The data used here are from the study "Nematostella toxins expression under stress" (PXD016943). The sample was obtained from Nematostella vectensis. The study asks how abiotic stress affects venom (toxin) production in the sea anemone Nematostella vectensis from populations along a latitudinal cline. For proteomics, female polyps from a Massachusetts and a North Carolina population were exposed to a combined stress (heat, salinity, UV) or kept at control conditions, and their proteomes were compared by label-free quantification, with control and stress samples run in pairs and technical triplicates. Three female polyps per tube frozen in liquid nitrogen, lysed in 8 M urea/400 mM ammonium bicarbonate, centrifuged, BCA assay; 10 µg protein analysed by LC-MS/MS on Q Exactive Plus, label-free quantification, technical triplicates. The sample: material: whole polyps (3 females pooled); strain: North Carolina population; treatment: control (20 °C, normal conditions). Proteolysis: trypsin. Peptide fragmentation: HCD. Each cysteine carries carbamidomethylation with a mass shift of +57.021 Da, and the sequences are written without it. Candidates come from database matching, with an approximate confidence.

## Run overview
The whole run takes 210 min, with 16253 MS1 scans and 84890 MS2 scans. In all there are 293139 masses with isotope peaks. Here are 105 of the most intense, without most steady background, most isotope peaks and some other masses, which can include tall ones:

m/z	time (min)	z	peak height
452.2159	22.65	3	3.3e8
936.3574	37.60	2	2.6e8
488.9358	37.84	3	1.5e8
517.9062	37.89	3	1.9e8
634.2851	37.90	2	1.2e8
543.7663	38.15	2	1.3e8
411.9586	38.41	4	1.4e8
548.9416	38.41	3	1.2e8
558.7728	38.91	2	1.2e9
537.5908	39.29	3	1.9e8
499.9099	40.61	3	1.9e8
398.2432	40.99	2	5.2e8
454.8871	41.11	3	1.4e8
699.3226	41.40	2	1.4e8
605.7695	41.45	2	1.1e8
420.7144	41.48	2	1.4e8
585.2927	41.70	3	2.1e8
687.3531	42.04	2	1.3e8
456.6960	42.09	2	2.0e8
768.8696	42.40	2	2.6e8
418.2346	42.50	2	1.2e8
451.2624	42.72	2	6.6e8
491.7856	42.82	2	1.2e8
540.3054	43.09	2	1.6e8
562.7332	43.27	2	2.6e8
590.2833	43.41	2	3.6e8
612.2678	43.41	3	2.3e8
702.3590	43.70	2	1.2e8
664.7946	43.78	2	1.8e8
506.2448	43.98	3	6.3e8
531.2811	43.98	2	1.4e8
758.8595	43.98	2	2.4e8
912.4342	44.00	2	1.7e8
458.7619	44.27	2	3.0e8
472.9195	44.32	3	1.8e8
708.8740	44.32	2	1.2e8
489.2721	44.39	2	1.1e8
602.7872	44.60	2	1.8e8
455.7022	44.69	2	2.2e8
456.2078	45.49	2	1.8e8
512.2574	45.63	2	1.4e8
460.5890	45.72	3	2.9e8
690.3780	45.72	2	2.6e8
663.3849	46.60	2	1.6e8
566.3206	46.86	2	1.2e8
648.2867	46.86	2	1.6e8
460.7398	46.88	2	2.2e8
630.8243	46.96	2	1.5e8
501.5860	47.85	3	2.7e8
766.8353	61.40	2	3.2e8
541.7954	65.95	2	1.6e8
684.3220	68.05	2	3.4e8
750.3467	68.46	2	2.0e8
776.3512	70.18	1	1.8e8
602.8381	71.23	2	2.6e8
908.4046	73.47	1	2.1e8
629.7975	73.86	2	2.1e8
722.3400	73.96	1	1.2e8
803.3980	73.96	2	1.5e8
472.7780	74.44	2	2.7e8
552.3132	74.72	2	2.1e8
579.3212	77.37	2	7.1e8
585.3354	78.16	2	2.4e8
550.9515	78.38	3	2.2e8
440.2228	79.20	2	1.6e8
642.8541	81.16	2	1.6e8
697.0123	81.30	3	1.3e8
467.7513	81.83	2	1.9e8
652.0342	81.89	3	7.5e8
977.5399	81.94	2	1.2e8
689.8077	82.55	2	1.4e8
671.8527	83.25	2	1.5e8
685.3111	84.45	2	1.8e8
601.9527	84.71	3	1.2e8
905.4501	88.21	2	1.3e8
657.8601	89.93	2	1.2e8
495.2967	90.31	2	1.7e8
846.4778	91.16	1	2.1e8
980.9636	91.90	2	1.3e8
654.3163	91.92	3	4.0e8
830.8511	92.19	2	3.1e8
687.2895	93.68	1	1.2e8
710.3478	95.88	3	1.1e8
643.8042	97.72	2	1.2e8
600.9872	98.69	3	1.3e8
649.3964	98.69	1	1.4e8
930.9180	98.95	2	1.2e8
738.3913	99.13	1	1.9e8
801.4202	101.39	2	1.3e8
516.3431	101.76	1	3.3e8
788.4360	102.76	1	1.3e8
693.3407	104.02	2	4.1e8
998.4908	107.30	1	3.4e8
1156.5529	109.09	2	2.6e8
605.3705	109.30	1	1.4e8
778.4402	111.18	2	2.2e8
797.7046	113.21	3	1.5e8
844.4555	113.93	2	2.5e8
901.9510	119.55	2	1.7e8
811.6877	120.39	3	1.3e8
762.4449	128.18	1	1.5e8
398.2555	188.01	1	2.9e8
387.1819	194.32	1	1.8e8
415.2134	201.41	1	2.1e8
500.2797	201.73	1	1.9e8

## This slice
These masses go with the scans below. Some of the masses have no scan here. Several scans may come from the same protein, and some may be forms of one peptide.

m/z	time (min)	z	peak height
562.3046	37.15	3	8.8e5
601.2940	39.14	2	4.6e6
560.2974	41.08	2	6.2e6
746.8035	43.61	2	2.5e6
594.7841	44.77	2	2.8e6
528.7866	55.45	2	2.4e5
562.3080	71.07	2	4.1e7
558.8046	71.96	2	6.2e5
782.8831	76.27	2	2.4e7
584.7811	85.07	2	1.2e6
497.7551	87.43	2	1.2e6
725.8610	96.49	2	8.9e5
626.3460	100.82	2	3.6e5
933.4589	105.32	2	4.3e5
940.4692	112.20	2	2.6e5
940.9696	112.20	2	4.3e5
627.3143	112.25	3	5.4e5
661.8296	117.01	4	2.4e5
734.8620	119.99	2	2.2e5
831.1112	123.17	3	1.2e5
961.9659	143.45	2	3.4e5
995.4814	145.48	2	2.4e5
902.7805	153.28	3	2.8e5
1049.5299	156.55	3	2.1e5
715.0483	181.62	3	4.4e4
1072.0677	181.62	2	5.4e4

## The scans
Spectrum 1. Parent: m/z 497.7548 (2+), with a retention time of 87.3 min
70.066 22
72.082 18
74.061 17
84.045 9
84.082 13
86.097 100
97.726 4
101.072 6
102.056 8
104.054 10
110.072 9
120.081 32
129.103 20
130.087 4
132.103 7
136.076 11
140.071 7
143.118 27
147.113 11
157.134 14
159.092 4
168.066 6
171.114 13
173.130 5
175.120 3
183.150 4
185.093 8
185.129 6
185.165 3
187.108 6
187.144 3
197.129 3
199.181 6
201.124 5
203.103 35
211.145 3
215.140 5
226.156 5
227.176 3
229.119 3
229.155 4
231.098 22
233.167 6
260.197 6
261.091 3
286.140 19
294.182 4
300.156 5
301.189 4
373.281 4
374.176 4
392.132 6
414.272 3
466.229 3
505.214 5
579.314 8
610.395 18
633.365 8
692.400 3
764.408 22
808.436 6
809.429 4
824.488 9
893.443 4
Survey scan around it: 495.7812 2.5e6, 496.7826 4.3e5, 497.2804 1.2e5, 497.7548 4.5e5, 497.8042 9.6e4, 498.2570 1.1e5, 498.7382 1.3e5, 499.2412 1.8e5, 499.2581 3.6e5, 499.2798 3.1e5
Peak annotations: y1 at 147.113 | y2 at 260.197 | y3 at 373.281 | y5 at 633.365 | y6 at 764.408 | y7 at 893.443 | b2 at 231.098 | y1-H2O at 129.103 | y1-NH3 at 130.087 | a1 at 74.061 | a2 at 203.103 | int. MEL at 374.176 | int. EMM at 392.132 | int. MMEL at 505.214 | imm(E-H2O) at 84.045 | imm(K-NH3) at 84.082 | imm(L/I) at 86.097 | imm(E) at 102.056 | imm(M) at 104.054
Peptide matches: {"TEMMELLK": 0.99}
Protein: EF-hand domain-containing protein (NEMVEDRAFT_v1g74684, A7RJ74)
Looks chimeric with: GLDVPVLGPK (2+, m/z 497.80): b2 at 171.114 | b3 at 286.140 | y3 at 301.189 | y4 at 414.272 | y6 at 610.395 | y8 at 824.488

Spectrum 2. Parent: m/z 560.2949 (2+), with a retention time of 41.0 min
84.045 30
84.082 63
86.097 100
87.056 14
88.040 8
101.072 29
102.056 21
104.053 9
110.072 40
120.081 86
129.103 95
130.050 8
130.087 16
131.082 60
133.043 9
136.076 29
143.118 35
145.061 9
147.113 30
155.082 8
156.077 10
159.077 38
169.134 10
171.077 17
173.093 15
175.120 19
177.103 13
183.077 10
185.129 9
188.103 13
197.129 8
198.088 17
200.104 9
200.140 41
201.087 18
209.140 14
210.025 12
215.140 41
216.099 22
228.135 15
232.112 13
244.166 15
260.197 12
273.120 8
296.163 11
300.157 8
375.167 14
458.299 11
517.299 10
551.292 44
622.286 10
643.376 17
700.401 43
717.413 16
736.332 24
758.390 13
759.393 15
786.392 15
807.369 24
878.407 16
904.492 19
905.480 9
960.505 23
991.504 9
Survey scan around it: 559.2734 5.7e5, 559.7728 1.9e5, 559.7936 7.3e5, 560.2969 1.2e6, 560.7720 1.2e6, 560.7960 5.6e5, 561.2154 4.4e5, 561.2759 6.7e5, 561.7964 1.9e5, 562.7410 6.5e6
Peak annotations: y1 at 147.113 | y2 at 260.197 | y4 at 517.299 | y6 at 717.413 | y9 at 960.505 | b2 at 159.077 | b3 at 216.099 | b4 at 273.120 | y1-H2O at 129.103 | y1-NH3 at 130.087 | b3-H2O at 198.088 | a2 at 131.082 | a3 at 188.103 | imm(E-H2O) at 84.045 | imm(K-NH3) at 84.082 | imm(L/I) at 86.097 | imm(Q) at 101.072 | imm(E) at 102.056
Peptide matches: {"SAGGETVEQLK at M+1": 0.99}
Protein: C2 domain-containing protein (NEMVEDRAFT_v1g242832, A7S4P7)

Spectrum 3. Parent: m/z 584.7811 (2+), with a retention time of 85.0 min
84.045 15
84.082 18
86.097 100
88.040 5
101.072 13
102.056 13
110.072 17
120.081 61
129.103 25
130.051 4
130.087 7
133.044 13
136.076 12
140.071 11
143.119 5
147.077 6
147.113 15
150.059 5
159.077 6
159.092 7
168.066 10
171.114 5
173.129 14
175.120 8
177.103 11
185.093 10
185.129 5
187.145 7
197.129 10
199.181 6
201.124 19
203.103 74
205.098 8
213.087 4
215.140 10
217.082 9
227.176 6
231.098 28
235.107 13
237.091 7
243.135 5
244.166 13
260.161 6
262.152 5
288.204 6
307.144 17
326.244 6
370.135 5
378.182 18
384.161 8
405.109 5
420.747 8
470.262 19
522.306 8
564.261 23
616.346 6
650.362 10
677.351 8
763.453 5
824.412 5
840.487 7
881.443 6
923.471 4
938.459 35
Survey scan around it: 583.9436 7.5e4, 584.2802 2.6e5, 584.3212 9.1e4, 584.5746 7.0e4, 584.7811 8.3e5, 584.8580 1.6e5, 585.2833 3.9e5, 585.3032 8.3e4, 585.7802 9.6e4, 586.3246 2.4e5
Peak annotations: y1 at 147.113 | y2 at 307.144 | y3 at 378.182 | y4 at 564.261 | y5 at 677.351 | y6 at 824.412 | y7 at 881.443 | y8 at 938.459 | b2 at 231.098 | y1-H2O at 129.103 | y1-NH3 at 130.087 | b2-H2O at 213.087 | a2 at 203.103 | int. GF-CO at 177.103 | int. GF at 205.098 | imm(E-H2O) at 84.045 | imm(K-NH3) at 84.082 | imm(L/I) at 86.097 | imm(E) at 102.056 | imm(F) at 120.081 | imm(C(cam)) at 133.044 | imm(W) at 159.092
Peptide matches: {"TEGGFIWACK": 0.99}
Protein: Isocitrate dehydrogenase [NADP] (NEMVEDRAFT_v1g185113, A7S378)

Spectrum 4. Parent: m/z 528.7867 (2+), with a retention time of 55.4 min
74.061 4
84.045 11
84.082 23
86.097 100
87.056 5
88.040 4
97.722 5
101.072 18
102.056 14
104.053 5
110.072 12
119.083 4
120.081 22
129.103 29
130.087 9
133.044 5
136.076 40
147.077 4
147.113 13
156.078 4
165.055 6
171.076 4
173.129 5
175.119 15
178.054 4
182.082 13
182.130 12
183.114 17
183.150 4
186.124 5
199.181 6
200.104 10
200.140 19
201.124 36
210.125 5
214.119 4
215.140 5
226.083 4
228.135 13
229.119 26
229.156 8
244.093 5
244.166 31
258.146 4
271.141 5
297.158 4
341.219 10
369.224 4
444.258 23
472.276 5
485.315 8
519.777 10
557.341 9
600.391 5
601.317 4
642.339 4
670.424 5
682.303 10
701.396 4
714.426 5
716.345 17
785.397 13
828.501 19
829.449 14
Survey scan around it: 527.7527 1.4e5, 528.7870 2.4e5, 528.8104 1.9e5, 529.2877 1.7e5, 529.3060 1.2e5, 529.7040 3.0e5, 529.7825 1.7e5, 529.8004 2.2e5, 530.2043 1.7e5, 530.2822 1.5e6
Peak annotations: y1 at 147.113 | y2 at 244.166 | y4 at 472.276 | y5 at 601.317 | y6 at 716.345 | b2 at 228.135 | b3 at 341.219 | y1-H2O at 129.103 | y1-NH3 at 130.087 | b2-H2O at 210.125 | b6-H2O at 682.303 | a1 at 101.072 | a2 at 200.140 | p-H2O 2+ at 519.777 | imm(E-H2O) at 84.045 | imm(K-NH3) at 84.082 | imm(L/I) at 86.097 | imm(D) at 88.040 | imm(E) at 102.056
Peptide matches: {"QVIDEDLPK": 0.99}
Protein: TauD/TfdA-like domain-containing protein (NEMVEDRAFT_v1g198560, A7RKT5)

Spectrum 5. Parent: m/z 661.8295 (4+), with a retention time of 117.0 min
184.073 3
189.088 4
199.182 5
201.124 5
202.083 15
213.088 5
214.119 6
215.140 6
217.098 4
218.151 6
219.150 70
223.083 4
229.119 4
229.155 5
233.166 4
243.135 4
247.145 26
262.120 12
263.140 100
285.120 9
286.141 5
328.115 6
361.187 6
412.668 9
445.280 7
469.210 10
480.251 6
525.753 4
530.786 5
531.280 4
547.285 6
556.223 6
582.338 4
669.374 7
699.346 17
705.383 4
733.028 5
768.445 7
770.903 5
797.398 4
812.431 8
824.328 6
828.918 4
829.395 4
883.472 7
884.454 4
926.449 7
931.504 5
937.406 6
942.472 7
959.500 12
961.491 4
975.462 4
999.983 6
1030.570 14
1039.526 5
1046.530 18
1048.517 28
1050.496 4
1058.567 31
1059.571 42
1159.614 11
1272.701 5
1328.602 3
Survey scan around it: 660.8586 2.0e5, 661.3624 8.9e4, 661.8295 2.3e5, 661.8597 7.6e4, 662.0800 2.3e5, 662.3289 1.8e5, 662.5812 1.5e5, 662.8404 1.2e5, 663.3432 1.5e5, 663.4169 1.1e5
Peak annotations: y2 at 218.151 | y4 at 445.280 | y5 at 582.338 | y6 at 669.374 | y7 at 768.445 | y8 at 883.472 | y9 at 1046.530 | y10 at 1159.614 | y11 at 1272.701 | y12 2+ at 705.383 | y13 2+ at 770.903 | y16 2+ at 942.472 | y17 2+ at 999.983 | y18 2+ at 1048.517 | y18 3+ at 699.346 | y19 3+ at 733.028 | b2 at 247.145 | b3 at 361.187 | y2-NH3 at 201.124 | a2 at 219.150 | int. STP at 286.141 | int. PDD at 328.115
Peptide matches: {"VFNSTPDDLDMHLIYDVSHNIAK": 0.99}
Protein: RNA-splicing ligase RtcB homolog (v1g198406, A7RKF6)

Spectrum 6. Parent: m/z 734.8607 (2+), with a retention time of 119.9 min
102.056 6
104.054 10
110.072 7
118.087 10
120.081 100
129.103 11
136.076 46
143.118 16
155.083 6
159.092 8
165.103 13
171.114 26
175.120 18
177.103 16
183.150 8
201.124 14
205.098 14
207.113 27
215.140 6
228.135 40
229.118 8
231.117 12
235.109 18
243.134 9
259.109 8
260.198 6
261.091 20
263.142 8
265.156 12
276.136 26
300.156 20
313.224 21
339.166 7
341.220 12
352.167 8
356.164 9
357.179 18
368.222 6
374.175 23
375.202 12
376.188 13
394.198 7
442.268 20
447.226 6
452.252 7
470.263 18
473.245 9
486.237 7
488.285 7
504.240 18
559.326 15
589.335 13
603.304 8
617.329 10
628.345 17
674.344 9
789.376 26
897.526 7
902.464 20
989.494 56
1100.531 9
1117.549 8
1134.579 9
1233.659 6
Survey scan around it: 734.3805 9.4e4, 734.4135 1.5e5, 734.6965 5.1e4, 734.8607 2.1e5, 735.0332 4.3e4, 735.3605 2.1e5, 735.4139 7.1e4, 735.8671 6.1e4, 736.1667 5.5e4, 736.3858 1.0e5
Peak annotations: y1 at 175.120 | y3 at 375.202 | y4 at 488.285 | y5 at 559.326 | y6 at 674.344 | y7 at 789.376 | y8 at 902.464 | y9 at 989.494 | y10 at 1117.549 | b2 at 205.098 | b3 at 352.167 | y10-NH3 at 1100.531 | a2 at 177.103 | int. DAL at 300.156 | imm(E) at 102.056 | imm(F) at 120.081
Peptide matches: {"GFFQSIDDALAER": 0.99}
Protein: TGF-beta-activated kinase 1 and MAP3K7-binding protein 1 (NEMVEDRAFT_v1g83705, A7RJP0)

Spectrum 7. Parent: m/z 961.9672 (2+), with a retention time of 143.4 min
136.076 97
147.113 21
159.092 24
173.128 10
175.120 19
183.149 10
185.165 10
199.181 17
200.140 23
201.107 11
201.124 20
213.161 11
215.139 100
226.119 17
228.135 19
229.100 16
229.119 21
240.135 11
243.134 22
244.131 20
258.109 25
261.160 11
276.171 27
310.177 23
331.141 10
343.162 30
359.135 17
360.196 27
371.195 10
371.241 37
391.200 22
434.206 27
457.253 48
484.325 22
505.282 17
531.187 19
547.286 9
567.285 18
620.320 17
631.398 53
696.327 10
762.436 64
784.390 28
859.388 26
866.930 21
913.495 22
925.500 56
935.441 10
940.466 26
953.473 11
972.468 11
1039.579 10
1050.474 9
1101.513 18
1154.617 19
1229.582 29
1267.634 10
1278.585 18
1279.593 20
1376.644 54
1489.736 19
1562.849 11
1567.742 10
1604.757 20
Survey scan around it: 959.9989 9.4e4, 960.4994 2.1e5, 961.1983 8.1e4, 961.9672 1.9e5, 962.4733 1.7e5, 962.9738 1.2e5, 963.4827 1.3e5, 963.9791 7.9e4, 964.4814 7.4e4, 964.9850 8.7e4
Peak annotations: y1 at 147.113 | y2 at 310.177 | y4 at 567.285 | y5 at 696.327 | y6 at 859.388 | y7 at 972.468 | y8 at 1101.513 | y9 at 1229.582 | y10 at 1376.644 | y11 at 1489.736 | y12 at 1604.757 | y13 2+ at 866.930 | b3 at 434.206 | b4 at 547.286 | int. QEI at 371.195 | imm(Y) at 136.076
Peptide matches: {"[Carbamyl]-FKDIFQEIYEQEYK": 0.90}
Protein: Isocitrate dehydrogenase [NADP] (NEMVEDRAFT_v1g185113, A7S378)

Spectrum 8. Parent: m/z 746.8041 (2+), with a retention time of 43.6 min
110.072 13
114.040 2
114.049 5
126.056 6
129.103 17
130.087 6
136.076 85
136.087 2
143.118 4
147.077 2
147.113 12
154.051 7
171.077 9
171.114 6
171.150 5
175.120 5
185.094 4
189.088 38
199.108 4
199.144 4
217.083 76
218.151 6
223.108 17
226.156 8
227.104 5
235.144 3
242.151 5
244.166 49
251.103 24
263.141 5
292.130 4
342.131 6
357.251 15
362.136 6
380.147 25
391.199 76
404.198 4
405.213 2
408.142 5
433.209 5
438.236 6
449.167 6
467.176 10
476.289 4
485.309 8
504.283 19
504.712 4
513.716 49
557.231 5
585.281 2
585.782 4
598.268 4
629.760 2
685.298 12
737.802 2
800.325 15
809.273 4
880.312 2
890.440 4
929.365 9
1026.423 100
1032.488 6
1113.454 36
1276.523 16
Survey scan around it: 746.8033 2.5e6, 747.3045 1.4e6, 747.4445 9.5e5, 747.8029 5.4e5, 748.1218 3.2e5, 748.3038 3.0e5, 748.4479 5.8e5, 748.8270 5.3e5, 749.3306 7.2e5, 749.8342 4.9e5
Peak annotations: y1 at 147.113 | y2 at 218.151 | y4 at 438.236 | y5 at 598.268 | y6 at 685.298 | y7 at 800.325 | y8 at 929.365 | y9 at 1026.423 | y9 2+ at 513.716 | y10 at 1113.454 | y10 2+ at 557.231 | y11 at 1276.523 | b2 at 217.083 | b3 at 380.147 | b4 at 467.176 | y1-H2O at 129.103 | y1-NH3 at 130.087 | y9-H2O 2+ at 504.712 | y11-H2O 2+ at 629.760 | b3-H2O at 362.136 | b4-H2O at 449.167 | a2 at 189.088 | p-H2O 2+ at 737.802 | int. SP at 185.094 | int. PE-CO at 199.108 | int. YS-CO at 223.108 | int. PE at 227.104 | int. YS at 251.103 | int. GYA at 292.130 | int. PED at 342.131 | imm(Y) at 136.076
Peptide matches: {"SEYSPEDSCGYAK": 0.99}
Protein: peptidylglycine monooxygenase (NEMVEDRAFT_v1g172604, A7SNT2)

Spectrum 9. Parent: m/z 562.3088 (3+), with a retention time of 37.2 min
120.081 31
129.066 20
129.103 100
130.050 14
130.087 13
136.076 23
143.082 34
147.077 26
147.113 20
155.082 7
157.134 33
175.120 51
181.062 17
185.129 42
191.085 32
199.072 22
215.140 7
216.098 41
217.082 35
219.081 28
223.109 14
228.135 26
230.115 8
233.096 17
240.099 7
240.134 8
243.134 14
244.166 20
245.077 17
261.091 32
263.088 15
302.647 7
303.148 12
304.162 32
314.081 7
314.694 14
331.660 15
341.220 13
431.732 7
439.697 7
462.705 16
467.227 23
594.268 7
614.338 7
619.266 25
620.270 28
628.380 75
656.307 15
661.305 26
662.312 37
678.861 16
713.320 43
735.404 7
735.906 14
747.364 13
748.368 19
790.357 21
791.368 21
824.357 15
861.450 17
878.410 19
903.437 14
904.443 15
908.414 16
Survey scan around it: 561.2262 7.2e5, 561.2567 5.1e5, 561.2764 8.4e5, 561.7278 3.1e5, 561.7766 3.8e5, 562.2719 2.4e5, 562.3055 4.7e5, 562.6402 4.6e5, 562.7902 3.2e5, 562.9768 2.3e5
Peak annotations: y1 at 175.120 | y2 at 304.162 | y5 at 628.380 | y5 2+ at 314.694 | y10 2+ at 614.338 | y11 2+ at 678.861 | y12 2+ at 735.404 | b2 at 216.098 | b2-NH3 at 199.072
Peptide matches: {"TNLEEKDVQPVKER": 0.90}
Protein: RNA-splicing ligase RtcB homolog (v1g198406, A7RKF6)

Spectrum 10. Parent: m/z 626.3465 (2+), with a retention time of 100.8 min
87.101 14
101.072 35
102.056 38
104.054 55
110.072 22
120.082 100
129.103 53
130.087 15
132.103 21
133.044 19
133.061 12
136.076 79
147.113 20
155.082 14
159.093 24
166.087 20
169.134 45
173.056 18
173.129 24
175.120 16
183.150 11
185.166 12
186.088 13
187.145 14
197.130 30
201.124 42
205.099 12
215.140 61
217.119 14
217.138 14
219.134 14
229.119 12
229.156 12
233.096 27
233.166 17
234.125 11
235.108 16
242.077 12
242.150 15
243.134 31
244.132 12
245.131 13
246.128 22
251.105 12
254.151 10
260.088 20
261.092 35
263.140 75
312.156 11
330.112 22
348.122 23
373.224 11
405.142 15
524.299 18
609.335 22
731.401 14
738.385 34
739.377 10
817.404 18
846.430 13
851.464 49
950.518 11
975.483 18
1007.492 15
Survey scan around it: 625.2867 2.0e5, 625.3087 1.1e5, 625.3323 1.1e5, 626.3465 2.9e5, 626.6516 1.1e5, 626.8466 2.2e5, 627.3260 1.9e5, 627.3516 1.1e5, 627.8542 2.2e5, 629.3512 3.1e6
Peak annotations: y1 at 175.120 | y5 at 609.335 | y6 at 738.385 | y7 at 851.464 | y8 at 950.518 | y9 2+ at 524.299 | b2 at 205.099 | int. GPV at 254.151 | imm(E) at 102.056 | imm(F) at 120.082 | imm(Y) at 136.076
Peptide matches: {"FGPVLETIYGR": 0.99}
Protein: TauD/TfdA-like domain-containing protein (NEMVEDRAFT_v1g117129, A7SG82)

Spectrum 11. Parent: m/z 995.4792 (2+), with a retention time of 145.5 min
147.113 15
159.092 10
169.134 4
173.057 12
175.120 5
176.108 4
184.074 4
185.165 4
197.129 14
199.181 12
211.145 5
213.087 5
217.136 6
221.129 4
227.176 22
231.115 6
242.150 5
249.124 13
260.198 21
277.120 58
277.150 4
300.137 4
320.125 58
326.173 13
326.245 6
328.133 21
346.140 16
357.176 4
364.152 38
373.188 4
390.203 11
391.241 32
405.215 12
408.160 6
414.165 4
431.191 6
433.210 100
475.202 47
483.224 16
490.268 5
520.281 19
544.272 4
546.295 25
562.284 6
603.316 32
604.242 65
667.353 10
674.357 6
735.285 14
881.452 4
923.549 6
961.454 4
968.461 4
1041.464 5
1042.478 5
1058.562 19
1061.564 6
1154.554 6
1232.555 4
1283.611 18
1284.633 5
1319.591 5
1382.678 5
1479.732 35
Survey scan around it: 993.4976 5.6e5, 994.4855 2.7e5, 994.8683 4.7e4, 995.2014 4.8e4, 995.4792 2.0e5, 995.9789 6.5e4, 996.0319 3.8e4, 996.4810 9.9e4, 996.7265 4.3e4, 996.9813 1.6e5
Peak annotations: y1 at 147.113 | y4 at 520.281 | y7 at 881.452 | y8 at 1041.464 | y9 at 1154.554 | y10 at 1283.611 | y11 at 1382.678 | y12 at 1479.732 | b2 at 249.124 | b3 at 364.152 | b2-H2O at 231.115 | b3-H2O at 346.140 | a2 at 221.129
Peptide matches: {"FTDFPVEICDFVMLEK": 0.95}
Protein: Uncharacterized protein (NEMVEDRAFT_v1g106465, A7S6J9)

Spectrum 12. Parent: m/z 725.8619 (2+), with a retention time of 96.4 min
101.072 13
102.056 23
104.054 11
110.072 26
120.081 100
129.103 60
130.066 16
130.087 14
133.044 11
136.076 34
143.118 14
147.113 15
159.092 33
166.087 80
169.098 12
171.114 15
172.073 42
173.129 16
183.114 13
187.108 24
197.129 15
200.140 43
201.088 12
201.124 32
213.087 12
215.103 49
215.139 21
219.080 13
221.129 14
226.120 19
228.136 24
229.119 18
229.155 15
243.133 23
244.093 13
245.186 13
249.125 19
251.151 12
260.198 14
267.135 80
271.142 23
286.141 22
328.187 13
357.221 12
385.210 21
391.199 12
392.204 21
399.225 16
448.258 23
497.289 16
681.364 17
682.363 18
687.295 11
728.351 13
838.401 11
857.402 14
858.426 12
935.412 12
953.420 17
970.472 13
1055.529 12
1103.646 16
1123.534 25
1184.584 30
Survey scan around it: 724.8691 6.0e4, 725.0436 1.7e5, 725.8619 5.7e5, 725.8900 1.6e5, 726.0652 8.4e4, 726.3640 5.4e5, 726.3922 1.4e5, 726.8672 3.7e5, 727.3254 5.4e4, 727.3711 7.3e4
Peak annotations: y1 at 166.087 | y2 at 267.135 | y7 at 838.401 | y8 at 953.420 | y10 at 1123.534 | b2 at 215.103 | b3 at 328.187 | b4 at 385.210 | b7 at 728.351 | b10 at 1055.529 | b11 at 1184.584 | y2-H2O at 249.125 | y8-H2O at 935.412 | a2 at 187.108 | int. DLG at 286.141 | int. DLGL at 399.225 | imm(Q) at 101.072 | imm(E) at 102.056 | imm(F) at 120.081
Peptide matches: {"VDLGLDDKQAETF": 0.99}
Protein: EF-hand domain-containing protein (NEMVEDRAFT_v1g74684, A7RJ74)

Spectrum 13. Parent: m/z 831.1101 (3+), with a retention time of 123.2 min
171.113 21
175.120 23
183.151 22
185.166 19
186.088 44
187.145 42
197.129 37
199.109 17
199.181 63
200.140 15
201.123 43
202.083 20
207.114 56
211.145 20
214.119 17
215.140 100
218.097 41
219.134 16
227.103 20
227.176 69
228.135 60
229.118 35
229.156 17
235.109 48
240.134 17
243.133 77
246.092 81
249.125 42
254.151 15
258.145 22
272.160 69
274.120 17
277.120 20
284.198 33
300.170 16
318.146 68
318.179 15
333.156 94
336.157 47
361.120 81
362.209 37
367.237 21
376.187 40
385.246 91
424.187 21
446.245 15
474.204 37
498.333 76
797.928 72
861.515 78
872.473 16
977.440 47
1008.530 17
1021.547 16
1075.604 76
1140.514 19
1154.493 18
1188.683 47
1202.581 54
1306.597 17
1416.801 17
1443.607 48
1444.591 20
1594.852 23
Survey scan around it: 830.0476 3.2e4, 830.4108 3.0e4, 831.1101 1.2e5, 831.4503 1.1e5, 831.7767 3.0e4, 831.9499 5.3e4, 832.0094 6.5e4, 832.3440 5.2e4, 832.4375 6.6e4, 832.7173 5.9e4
Peak annotations: y1 at 175.120 | y14 at 1594.852 | y14 2+ at 797.928 | b2 at 235.109 | b3 at 336.157 | b3-H2O at 318.146 | a2 at 207.114
Peptide matches: {"SFTIVNSFPELSDSHVEITIVR at M+1": 0.60}
Protein: C2 domain-containing protein (NEMVEDRAFT_v1g242832, A7S4P7), if the peptide is right

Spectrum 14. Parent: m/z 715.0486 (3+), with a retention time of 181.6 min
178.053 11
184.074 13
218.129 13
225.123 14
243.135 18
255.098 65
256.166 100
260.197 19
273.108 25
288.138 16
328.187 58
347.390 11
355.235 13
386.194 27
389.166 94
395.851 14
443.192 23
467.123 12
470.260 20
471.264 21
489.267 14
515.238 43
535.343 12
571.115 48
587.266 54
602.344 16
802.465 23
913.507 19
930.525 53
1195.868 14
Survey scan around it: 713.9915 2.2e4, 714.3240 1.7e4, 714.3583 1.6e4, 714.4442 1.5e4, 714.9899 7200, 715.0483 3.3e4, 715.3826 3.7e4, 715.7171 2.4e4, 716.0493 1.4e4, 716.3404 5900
Peak annotations: y2 at 260.197 | y4 at 489.267 | y5 at 602.344 | y7 at 802.465 | y8 at 930.525 | b2 at 273.108 | b3 at 386.194 | b4 at 515.238 | y8-NH3 at 913.507 | b2-H2O at 255.098 | int. LIQ at 355.235
Peptide matches: {"[Acetyl]-TELEATEGNLIQSIINDLK": 0.90}
Protein: IMD domain-containing protein (NEMVEDRAFT_v1g86734, A7RMQ4)

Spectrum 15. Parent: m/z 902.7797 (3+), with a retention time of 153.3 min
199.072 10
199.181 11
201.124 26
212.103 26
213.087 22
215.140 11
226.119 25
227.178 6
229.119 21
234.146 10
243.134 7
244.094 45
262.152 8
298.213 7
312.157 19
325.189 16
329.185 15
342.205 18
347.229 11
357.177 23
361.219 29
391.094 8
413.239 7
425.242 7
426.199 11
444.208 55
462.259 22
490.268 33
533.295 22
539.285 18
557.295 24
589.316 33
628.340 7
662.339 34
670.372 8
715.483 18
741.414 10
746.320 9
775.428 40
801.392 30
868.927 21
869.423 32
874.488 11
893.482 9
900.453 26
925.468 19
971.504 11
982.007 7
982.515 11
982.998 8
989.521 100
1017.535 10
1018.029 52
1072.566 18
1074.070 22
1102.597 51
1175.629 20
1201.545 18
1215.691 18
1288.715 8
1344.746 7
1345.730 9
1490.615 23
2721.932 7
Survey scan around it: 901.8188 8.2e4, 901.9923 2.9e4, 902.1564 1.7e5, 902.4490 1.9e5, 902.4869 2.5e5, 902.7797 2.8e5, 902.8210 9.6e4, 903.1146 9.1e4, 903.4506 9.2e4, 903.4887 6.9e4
Peak annotations: y2 at 234.146 | y3 at 347.229 | y4 at 462.259 | y5 at 533.295 | y6 at 662.339 | y7 at 775.428 | y8 at 874.488 | y9 at 989.521 | y10 at 1102.597 | y11 at 1215.691 | y12 at 1344.746 | b5 at 589.316 | b7 at 801.392 | b8 at 900.453 | b9 at 971.504 | b11 at 1201.545 | b13 at 1490.615 | int. PDV at 312.157 | int. LID at 342.205 | int. DDC at 391.094 | int. VIEA at 413.239
Peptide matches: {"GLRDFPDVADDCELIDVIEADLSK at M+1": 0.99}
Protein: Uncharacterized protein (NEMVEDRAFT_v1g106465, A7S6J9)

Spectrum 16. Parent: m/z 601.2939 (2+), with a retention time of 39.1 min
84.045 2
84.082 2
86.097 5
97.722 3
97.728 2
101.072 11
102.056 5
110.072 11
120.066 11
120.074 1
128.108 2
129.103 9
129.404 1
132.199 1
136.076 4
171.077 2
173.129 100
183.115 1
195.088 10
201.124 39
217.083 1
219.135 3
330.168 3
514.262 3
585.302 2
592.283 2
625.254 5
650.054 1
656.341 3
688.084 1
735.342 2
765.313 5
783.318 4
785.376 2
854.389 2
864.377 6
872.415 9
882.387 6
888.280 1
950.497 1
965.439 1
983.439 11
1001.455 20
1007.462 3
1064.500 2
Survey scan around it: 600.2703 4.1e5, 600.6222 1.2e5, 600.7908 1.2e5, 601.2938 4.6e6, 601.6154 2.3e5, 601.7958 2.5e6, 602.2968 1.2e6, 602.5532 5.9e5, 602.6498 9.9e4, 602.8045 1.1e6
Peak annotations: y1 at 120.066 | y2 at 219.135 | y5 at 514.262 | y6 at 585.302 | y7 at 656.341 | y8 at 785.376 | y9 at 872.415 | y10 at 1001.455 | b2 at 201.124 | b3 at 330.168 | b9 at 882.387 | b10 at 983.439 | y1-H2O at 102.056 | b2-H2O at 183.115 | b9-H2O at 864.377 | b10-H2O at 965.439 | b11-H2O at 1064.500 | a2 at 173.129 | p-H2O 2+ at 592.283 | int. HG at 195.088 | int. ES at 217.083 | imm(E-H2O) at 84.045 | imm(H) at 110.072
Peptide matches: {"TVESEAAHGTVT": 0.99}
Protein: Isocitrate dehydrogenase [NADP] (NEMVEDRAFT_v1g185113, A7S378)

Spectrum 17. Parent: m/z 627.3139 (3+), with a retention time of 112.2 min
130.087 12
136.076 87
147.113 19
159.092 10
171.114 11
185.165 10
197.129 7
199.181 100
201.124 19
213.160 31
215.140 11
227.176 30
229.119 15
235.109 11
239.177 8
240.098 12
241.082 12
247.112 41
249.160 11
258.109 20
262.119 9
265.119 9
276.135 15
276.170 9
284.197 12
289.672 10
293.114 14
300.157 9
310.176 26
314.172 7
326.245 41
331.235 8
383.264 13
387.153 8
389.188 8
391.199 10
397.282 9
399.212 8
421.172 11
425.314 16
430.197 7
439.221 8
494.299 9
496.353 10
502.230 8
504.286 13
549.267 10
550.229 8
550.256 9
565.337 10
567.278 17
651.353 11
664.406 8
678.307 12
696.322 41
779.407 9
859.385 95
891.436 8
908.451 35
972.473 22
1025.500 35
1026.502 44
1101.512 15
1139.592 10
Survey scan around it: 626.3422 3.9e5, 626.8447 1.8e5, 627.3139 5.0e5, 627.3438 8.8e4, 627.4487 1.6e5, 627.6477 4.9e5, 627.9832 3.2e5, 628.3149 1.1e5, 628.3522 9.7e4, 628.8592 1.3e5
Relative to scan 7, this peptide measures about 43.00 Da lighter. The peaks in common include scan 7's y1, y2, y4, y5, y6, y7 and y8. Shifted by that mass: that scan's b3 to 391.199, b4 to 504.286.
Peak annotations: y1 at 147.113 | y2 at 310.176 | y3 at 439.221 | y4 at 567.278 | y5 at 696.322 | y6 at 859.385 | y6 2+ at 430.197 | y7 at 972.473 | y8 at 1101.512 | b2 at 276.170 | b3 at 391.199 | b4 at 504.286 | b5 at 651.353 | b6 at 779.407 | b7 at 908.451 | y1-NH3 at 130.087 | y4-H2O at 549.267 | y4-NH3 at 550.256 | y5-H2O at 678.307 | b7-NH3 at 891.436 | int. DI-CO at 201.124 | int. DI at 229.119 | int. QE-H2O at 240.098 | int. QE at 258.109 | int. YE-CO at 265.119 | int. FQ at 276.135 | int. YE at 293.114 | int. EQE at 387.153 | int. YEQ at 421.172 | imm(Y) at 136.076
Peptide matches: {"FKDIFQEIYEQEYK": 0.99}
Protein: Isocitrate dehydrogenase [NADP] (NEMVEDRAFT_v1g185113, A7S378)

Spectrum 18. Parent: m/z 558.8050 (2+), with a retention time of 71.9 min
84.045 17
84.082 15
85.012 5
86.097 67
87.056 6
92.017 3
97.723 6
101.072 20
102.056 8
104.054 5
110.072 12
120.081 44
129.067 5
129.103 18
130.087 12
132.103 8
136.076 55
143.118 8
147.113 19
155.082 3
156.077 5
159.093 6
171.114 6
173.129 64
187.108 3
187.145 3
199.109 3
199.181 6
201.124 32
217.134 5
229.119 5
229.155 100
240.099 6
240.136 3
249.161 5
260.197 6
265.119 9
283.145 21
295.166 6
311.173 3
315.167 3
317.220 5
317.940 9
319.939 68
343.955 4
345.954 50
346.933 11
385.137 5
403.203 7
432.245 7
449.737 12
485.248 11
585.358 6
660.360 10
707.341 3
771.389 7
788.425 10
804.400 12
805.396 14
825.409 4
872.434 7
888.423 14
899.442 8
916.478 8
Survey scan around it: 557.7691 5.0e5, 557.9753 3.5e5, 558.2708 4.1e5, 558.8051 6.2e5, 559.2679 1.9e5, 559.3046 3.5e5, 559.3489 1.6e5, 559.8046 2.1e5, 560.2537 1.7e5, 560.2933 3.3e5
Peak annotations: y1 at 147.113 | y3 at 317.220 | y4 at 432.245 | y6 at 660.360 | y7 at 788.425 | y8 at 916.478 | b2 at 201.124 | y1-H2O at 129.103 | y1-NH3 at 130.087 | y2-NH3 at 229.155 | y7-NH3 at 771.389 | y8-NH3 at 899.442 | y8-H2O 2+ at 449.737 | b3-H2O at 311.173 | a2 at 173.129 | imm(Q-NH3) at 84.045 | imm(K-NH3) at 84.082 | imm(L/I) at 86.097 | imm(Q) at 101.072
Peptide matches: {"SLQQDLDAVK": 0.99}
Protein: C2 domain-containing protein (NEMVEDRAFT_v1g242832, A7S4P7)

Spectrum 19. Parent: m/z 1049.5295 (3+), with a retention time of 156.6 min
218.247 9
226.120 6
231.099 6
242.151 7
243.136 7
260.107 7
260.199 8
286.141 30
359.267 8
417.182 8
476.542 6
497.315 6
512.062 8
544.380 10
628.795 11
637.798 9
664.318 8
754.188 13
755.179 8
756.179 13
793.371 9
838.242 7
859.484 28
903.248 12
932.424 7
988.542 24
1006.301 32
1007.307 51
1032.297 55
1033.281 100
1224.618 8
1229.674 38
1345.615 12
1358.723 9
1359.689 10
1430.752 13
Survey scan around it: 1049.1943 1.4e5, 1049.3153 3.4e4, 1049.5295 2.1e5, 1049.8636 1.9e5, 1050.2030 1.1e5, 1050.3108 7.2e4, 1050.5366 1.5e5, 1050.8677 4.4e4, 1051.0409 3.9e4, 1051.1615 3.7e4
Peak annotations: none made
Peptide matches: unidentified

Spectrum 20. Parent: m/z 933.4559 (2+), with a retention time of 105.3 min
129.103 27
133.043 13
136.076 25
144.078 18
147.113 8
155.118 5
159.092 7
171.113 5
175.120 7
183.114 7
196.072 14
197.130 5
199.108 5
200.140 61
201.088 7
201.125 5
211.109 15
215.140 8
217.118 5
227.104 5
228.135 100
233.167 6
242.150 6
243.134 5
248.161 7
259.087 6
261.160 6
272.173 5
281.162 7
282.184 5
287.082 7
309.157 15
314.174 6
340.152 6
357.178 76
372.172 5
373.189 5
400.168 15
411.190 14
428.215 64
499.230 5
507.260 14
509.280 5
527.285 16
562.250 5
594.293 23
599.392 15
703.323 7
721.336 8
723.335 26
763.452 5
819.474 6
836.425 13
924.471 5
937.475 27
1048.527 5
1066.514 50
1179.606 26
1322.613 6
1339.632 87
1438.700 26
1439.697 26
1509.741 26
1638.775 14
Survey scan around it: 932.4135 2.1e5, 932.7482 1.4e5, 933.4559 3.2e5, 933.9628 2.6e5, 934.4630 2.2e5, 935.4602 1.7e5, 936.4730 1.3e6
Peak annotations: y1 at 147.113 | y2 at 248.161 | y5 at 507.260 | y6 at 594.293 | y7 at 723.335 | y8 at 836.425 | y9 at 937.475 | y10 at 1066.514 | y11 at 1179.606 | y12 at 1339.632 | y13 at 1438.700 | y14 at 1509.741 | y15 at 1638.775 | b2 at 228.135 | b3 at 357.178 | b4 at 428.215 | b5 at 527.285 | y1-H2O at 129.103 | y12-NH3 at 1322.613 | b2-NH3 at 211.109 | b3-NH3 at 340.152 | b4-NH3 at 411.190 | b5-H2O at 509.280 | a2 at 200.140 | int. AV at 171.113 | int. TI-H2O at 197.130 | int. EA at 201.088 | int. TI at 215.140 | int. LE at 243.134 | int. LEA at 314.174 | int. VCI at 373.189 | imm(C(cam)) at 133.043 | y13 isotope at 1439.697
Peptide matches: {"NLEAVCIETIESGAMTK": 0.99}
Protein: Isocitrate dehydrogenase [NADP] (NEMVEDRAFT_v1g185113, A7S378)

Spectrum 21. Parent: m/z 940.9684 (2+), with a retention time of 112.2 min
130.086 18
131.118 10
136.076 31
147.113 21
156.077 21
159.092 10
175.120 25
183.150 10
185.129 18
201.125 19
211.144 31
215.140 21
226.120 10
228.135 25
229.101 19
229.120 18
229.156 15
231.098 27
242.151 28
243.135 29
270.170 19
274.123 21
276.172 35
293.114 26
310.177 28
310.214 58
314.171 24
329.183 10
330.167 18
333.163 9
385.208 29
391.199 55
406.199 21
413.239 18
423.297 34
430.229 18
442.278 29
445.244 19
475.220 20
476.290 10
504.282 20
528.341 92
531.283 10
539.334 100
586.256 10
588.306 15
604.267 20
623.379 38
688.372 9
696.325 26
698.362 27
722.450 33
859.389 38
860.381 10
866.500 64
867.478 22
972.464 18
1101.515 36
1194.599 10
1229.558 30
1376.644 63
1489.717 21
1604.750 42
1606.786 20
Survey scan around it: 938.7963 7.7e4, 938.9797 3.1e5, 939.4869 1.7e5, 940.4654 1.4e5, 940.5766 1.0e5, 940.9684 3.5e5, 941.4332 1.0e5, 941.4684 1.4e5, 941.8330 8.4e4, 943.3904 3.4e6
Peak annotations: y1 at 147.113 | y2 at 310.177 | y5 at 696.325 | y6 at 859.389 | y7 at 972.464 | y8 at 1101.515 | y9 at 1229.558 | y10 at 1376.644 | y11 at 1489.717 | y12 at 1604.750 | b2 at 276.172 | b3 at 391.199 | b4 at 504.282 | y1-NH3 at 130.086 | a4 at 476.290 | int. EIY at 406.199 | imm(Y) at 136.076
Peptide matches: {"FKDIFQEIYEQEYK at M+1": 0.99}
Protein: Isocitrate dehydrogenase [NADP] (NEMVEDRAFT_v1g185113, A7S378)

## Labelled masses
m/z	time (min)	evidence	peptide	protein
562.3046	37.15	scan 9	TNLEEKDVQPVKER	v1g198406
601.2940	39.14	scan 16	TVESEAAHGTVT	Isocitrate dehydrogenase [NADP] (A7S378)
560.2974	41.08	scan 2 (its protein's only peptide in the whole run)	SAGGETVEQLK at M+1	C2 domain-containing protein (A7S4P7) (rests on one peptide)
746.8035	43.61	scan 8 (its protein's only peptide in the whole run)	SEYSPEDSCGYAK	peptidylglycine monooxygenase (A7SNT2) (rests on one peptide)
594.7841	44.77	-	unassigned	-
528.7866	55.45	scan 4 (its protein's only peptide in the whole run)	QVIDEDLPK	TauD/TfdA-like domain-containing protein (A7RKT5) (rests on one peptide)
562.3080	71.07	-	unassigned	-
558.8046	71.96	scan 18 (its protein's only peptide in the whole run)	SLQQDLDAVK	C2 domain-containing protein (A7S4P7) (rests on one peptide)
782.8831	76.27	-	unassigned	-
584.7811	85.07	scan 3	TEGGFIWACK	Isocitrate dehydrogenase [NADP] (A7S378)
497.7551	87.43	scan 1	TEMMELLK	EF-hand domain-containing protein (A7RJ74)
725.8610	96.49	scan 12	VDLGLDDKQAETF	EF-hand domain-containing protein (A7RJ74)
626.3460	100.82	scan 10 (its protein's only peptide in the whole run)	FGPVLETIYGR	TauD/TfdA-like domain-containing protein (A7SG82) (rests on one peptide)
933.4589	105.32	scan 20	NLEAVCIETIESGAMTK	Isocitrate dehydrogenase [NADP] (A7S378)
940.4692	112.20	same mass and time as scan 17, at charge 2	FKDIFQEIYEQEYK	Isocitrate dehydrogenase [NADP] (A7S378)
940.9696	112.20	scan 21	FKDIFQEIYEQEYK at M+1	Isocitrate dehydrogenase [NADP] (A7S378)
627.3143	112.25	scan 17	FKDIFQEIYEQEYK	Isocitrate dehydrogenase [NADP] (A7S378)
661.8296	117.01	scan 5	VFNSTPDDLDMHLIYDVSHNIAK	v1g198406
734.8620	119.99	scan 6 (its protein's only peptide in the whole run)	GFFQSIDDALAER	TGF-beta-activated kinase 1 and MAP3K7-binding protein 1 (A7RJP0) (rests on one peptide)
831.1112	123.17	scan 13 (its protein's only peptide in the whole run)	SFTIVNSFPELSDSHVEITIVR at M+1 (uncertain)	C2 domain-containing protein (A7S4P7), if the peptide is right (rests on one peptide)
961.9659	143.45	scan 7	[Carbamyl]-FKDIFQEIYEQEYK	Isocitrate dehydrogenase [NADP] (A7S378)
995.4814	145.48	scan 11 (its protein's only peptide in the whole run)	FTDFPVEICDFVMLEK	Uncharacterized protein (A7S6J9) (rests on one peptide)
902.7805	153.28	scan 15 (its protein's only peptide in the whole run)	GLRDFPDVADDCELIDVIEADLSK at M+1	Uncharacterized protein (A7S6J9) (rests on one peptide)
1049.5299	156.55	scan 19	unassigned	-
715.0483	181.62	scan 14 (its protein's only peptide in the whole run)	[Acetyl]-TELEATEGNLIQSIINDLK	IMD domain-containing protein (A7RMQ4) (rests on one peptide)
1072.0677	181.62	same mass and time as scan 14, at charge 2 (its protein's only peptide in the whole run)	[Acetyl]-TELEATEGNLIQSIINDLK	IMD domain-containing protein (A7RMQ4) (rests on one peptide)

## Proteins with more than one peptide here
- Scans 1 and 12: 2 peptides of EF-hand domain-containing protein (NEMVEDRAFT_v1g74684, A7RJ74). These scans cover residues 19-39 of its 134 residues.
- Scans 2 and 18: 2 peptides of C2 domain-containing protein (NEMVEDRAFT_v1g242832, A7S4P7). These scans cover residues 226-236 and 590-599 of its 930 residues. Scan 13 may belong here too.
- Scans 3, 7, 16, 17, 20 and 21: 4 peptides of Isocitrate dehydrogenase [NADP] (NEMVEDRAFT_v1g185113, A7S378). These scans cover residues 222-235, 260-269, 301-312 and 357-373 of its 411 residues.
- Scans 5 and 9: 2 peptides of RNA-splicing ligase RtcB homolog (v1g198406, A7RKF6). These scans cover residues 129-142 and 335-357 of its 505 residues.
- Scans 11 and 15: 2 peptides of Uncharacterized protein (NEMVEDRAFT_v1g106465, A7S6J9). These scans cover residues 27-50 and 53-68 of its 235 residues.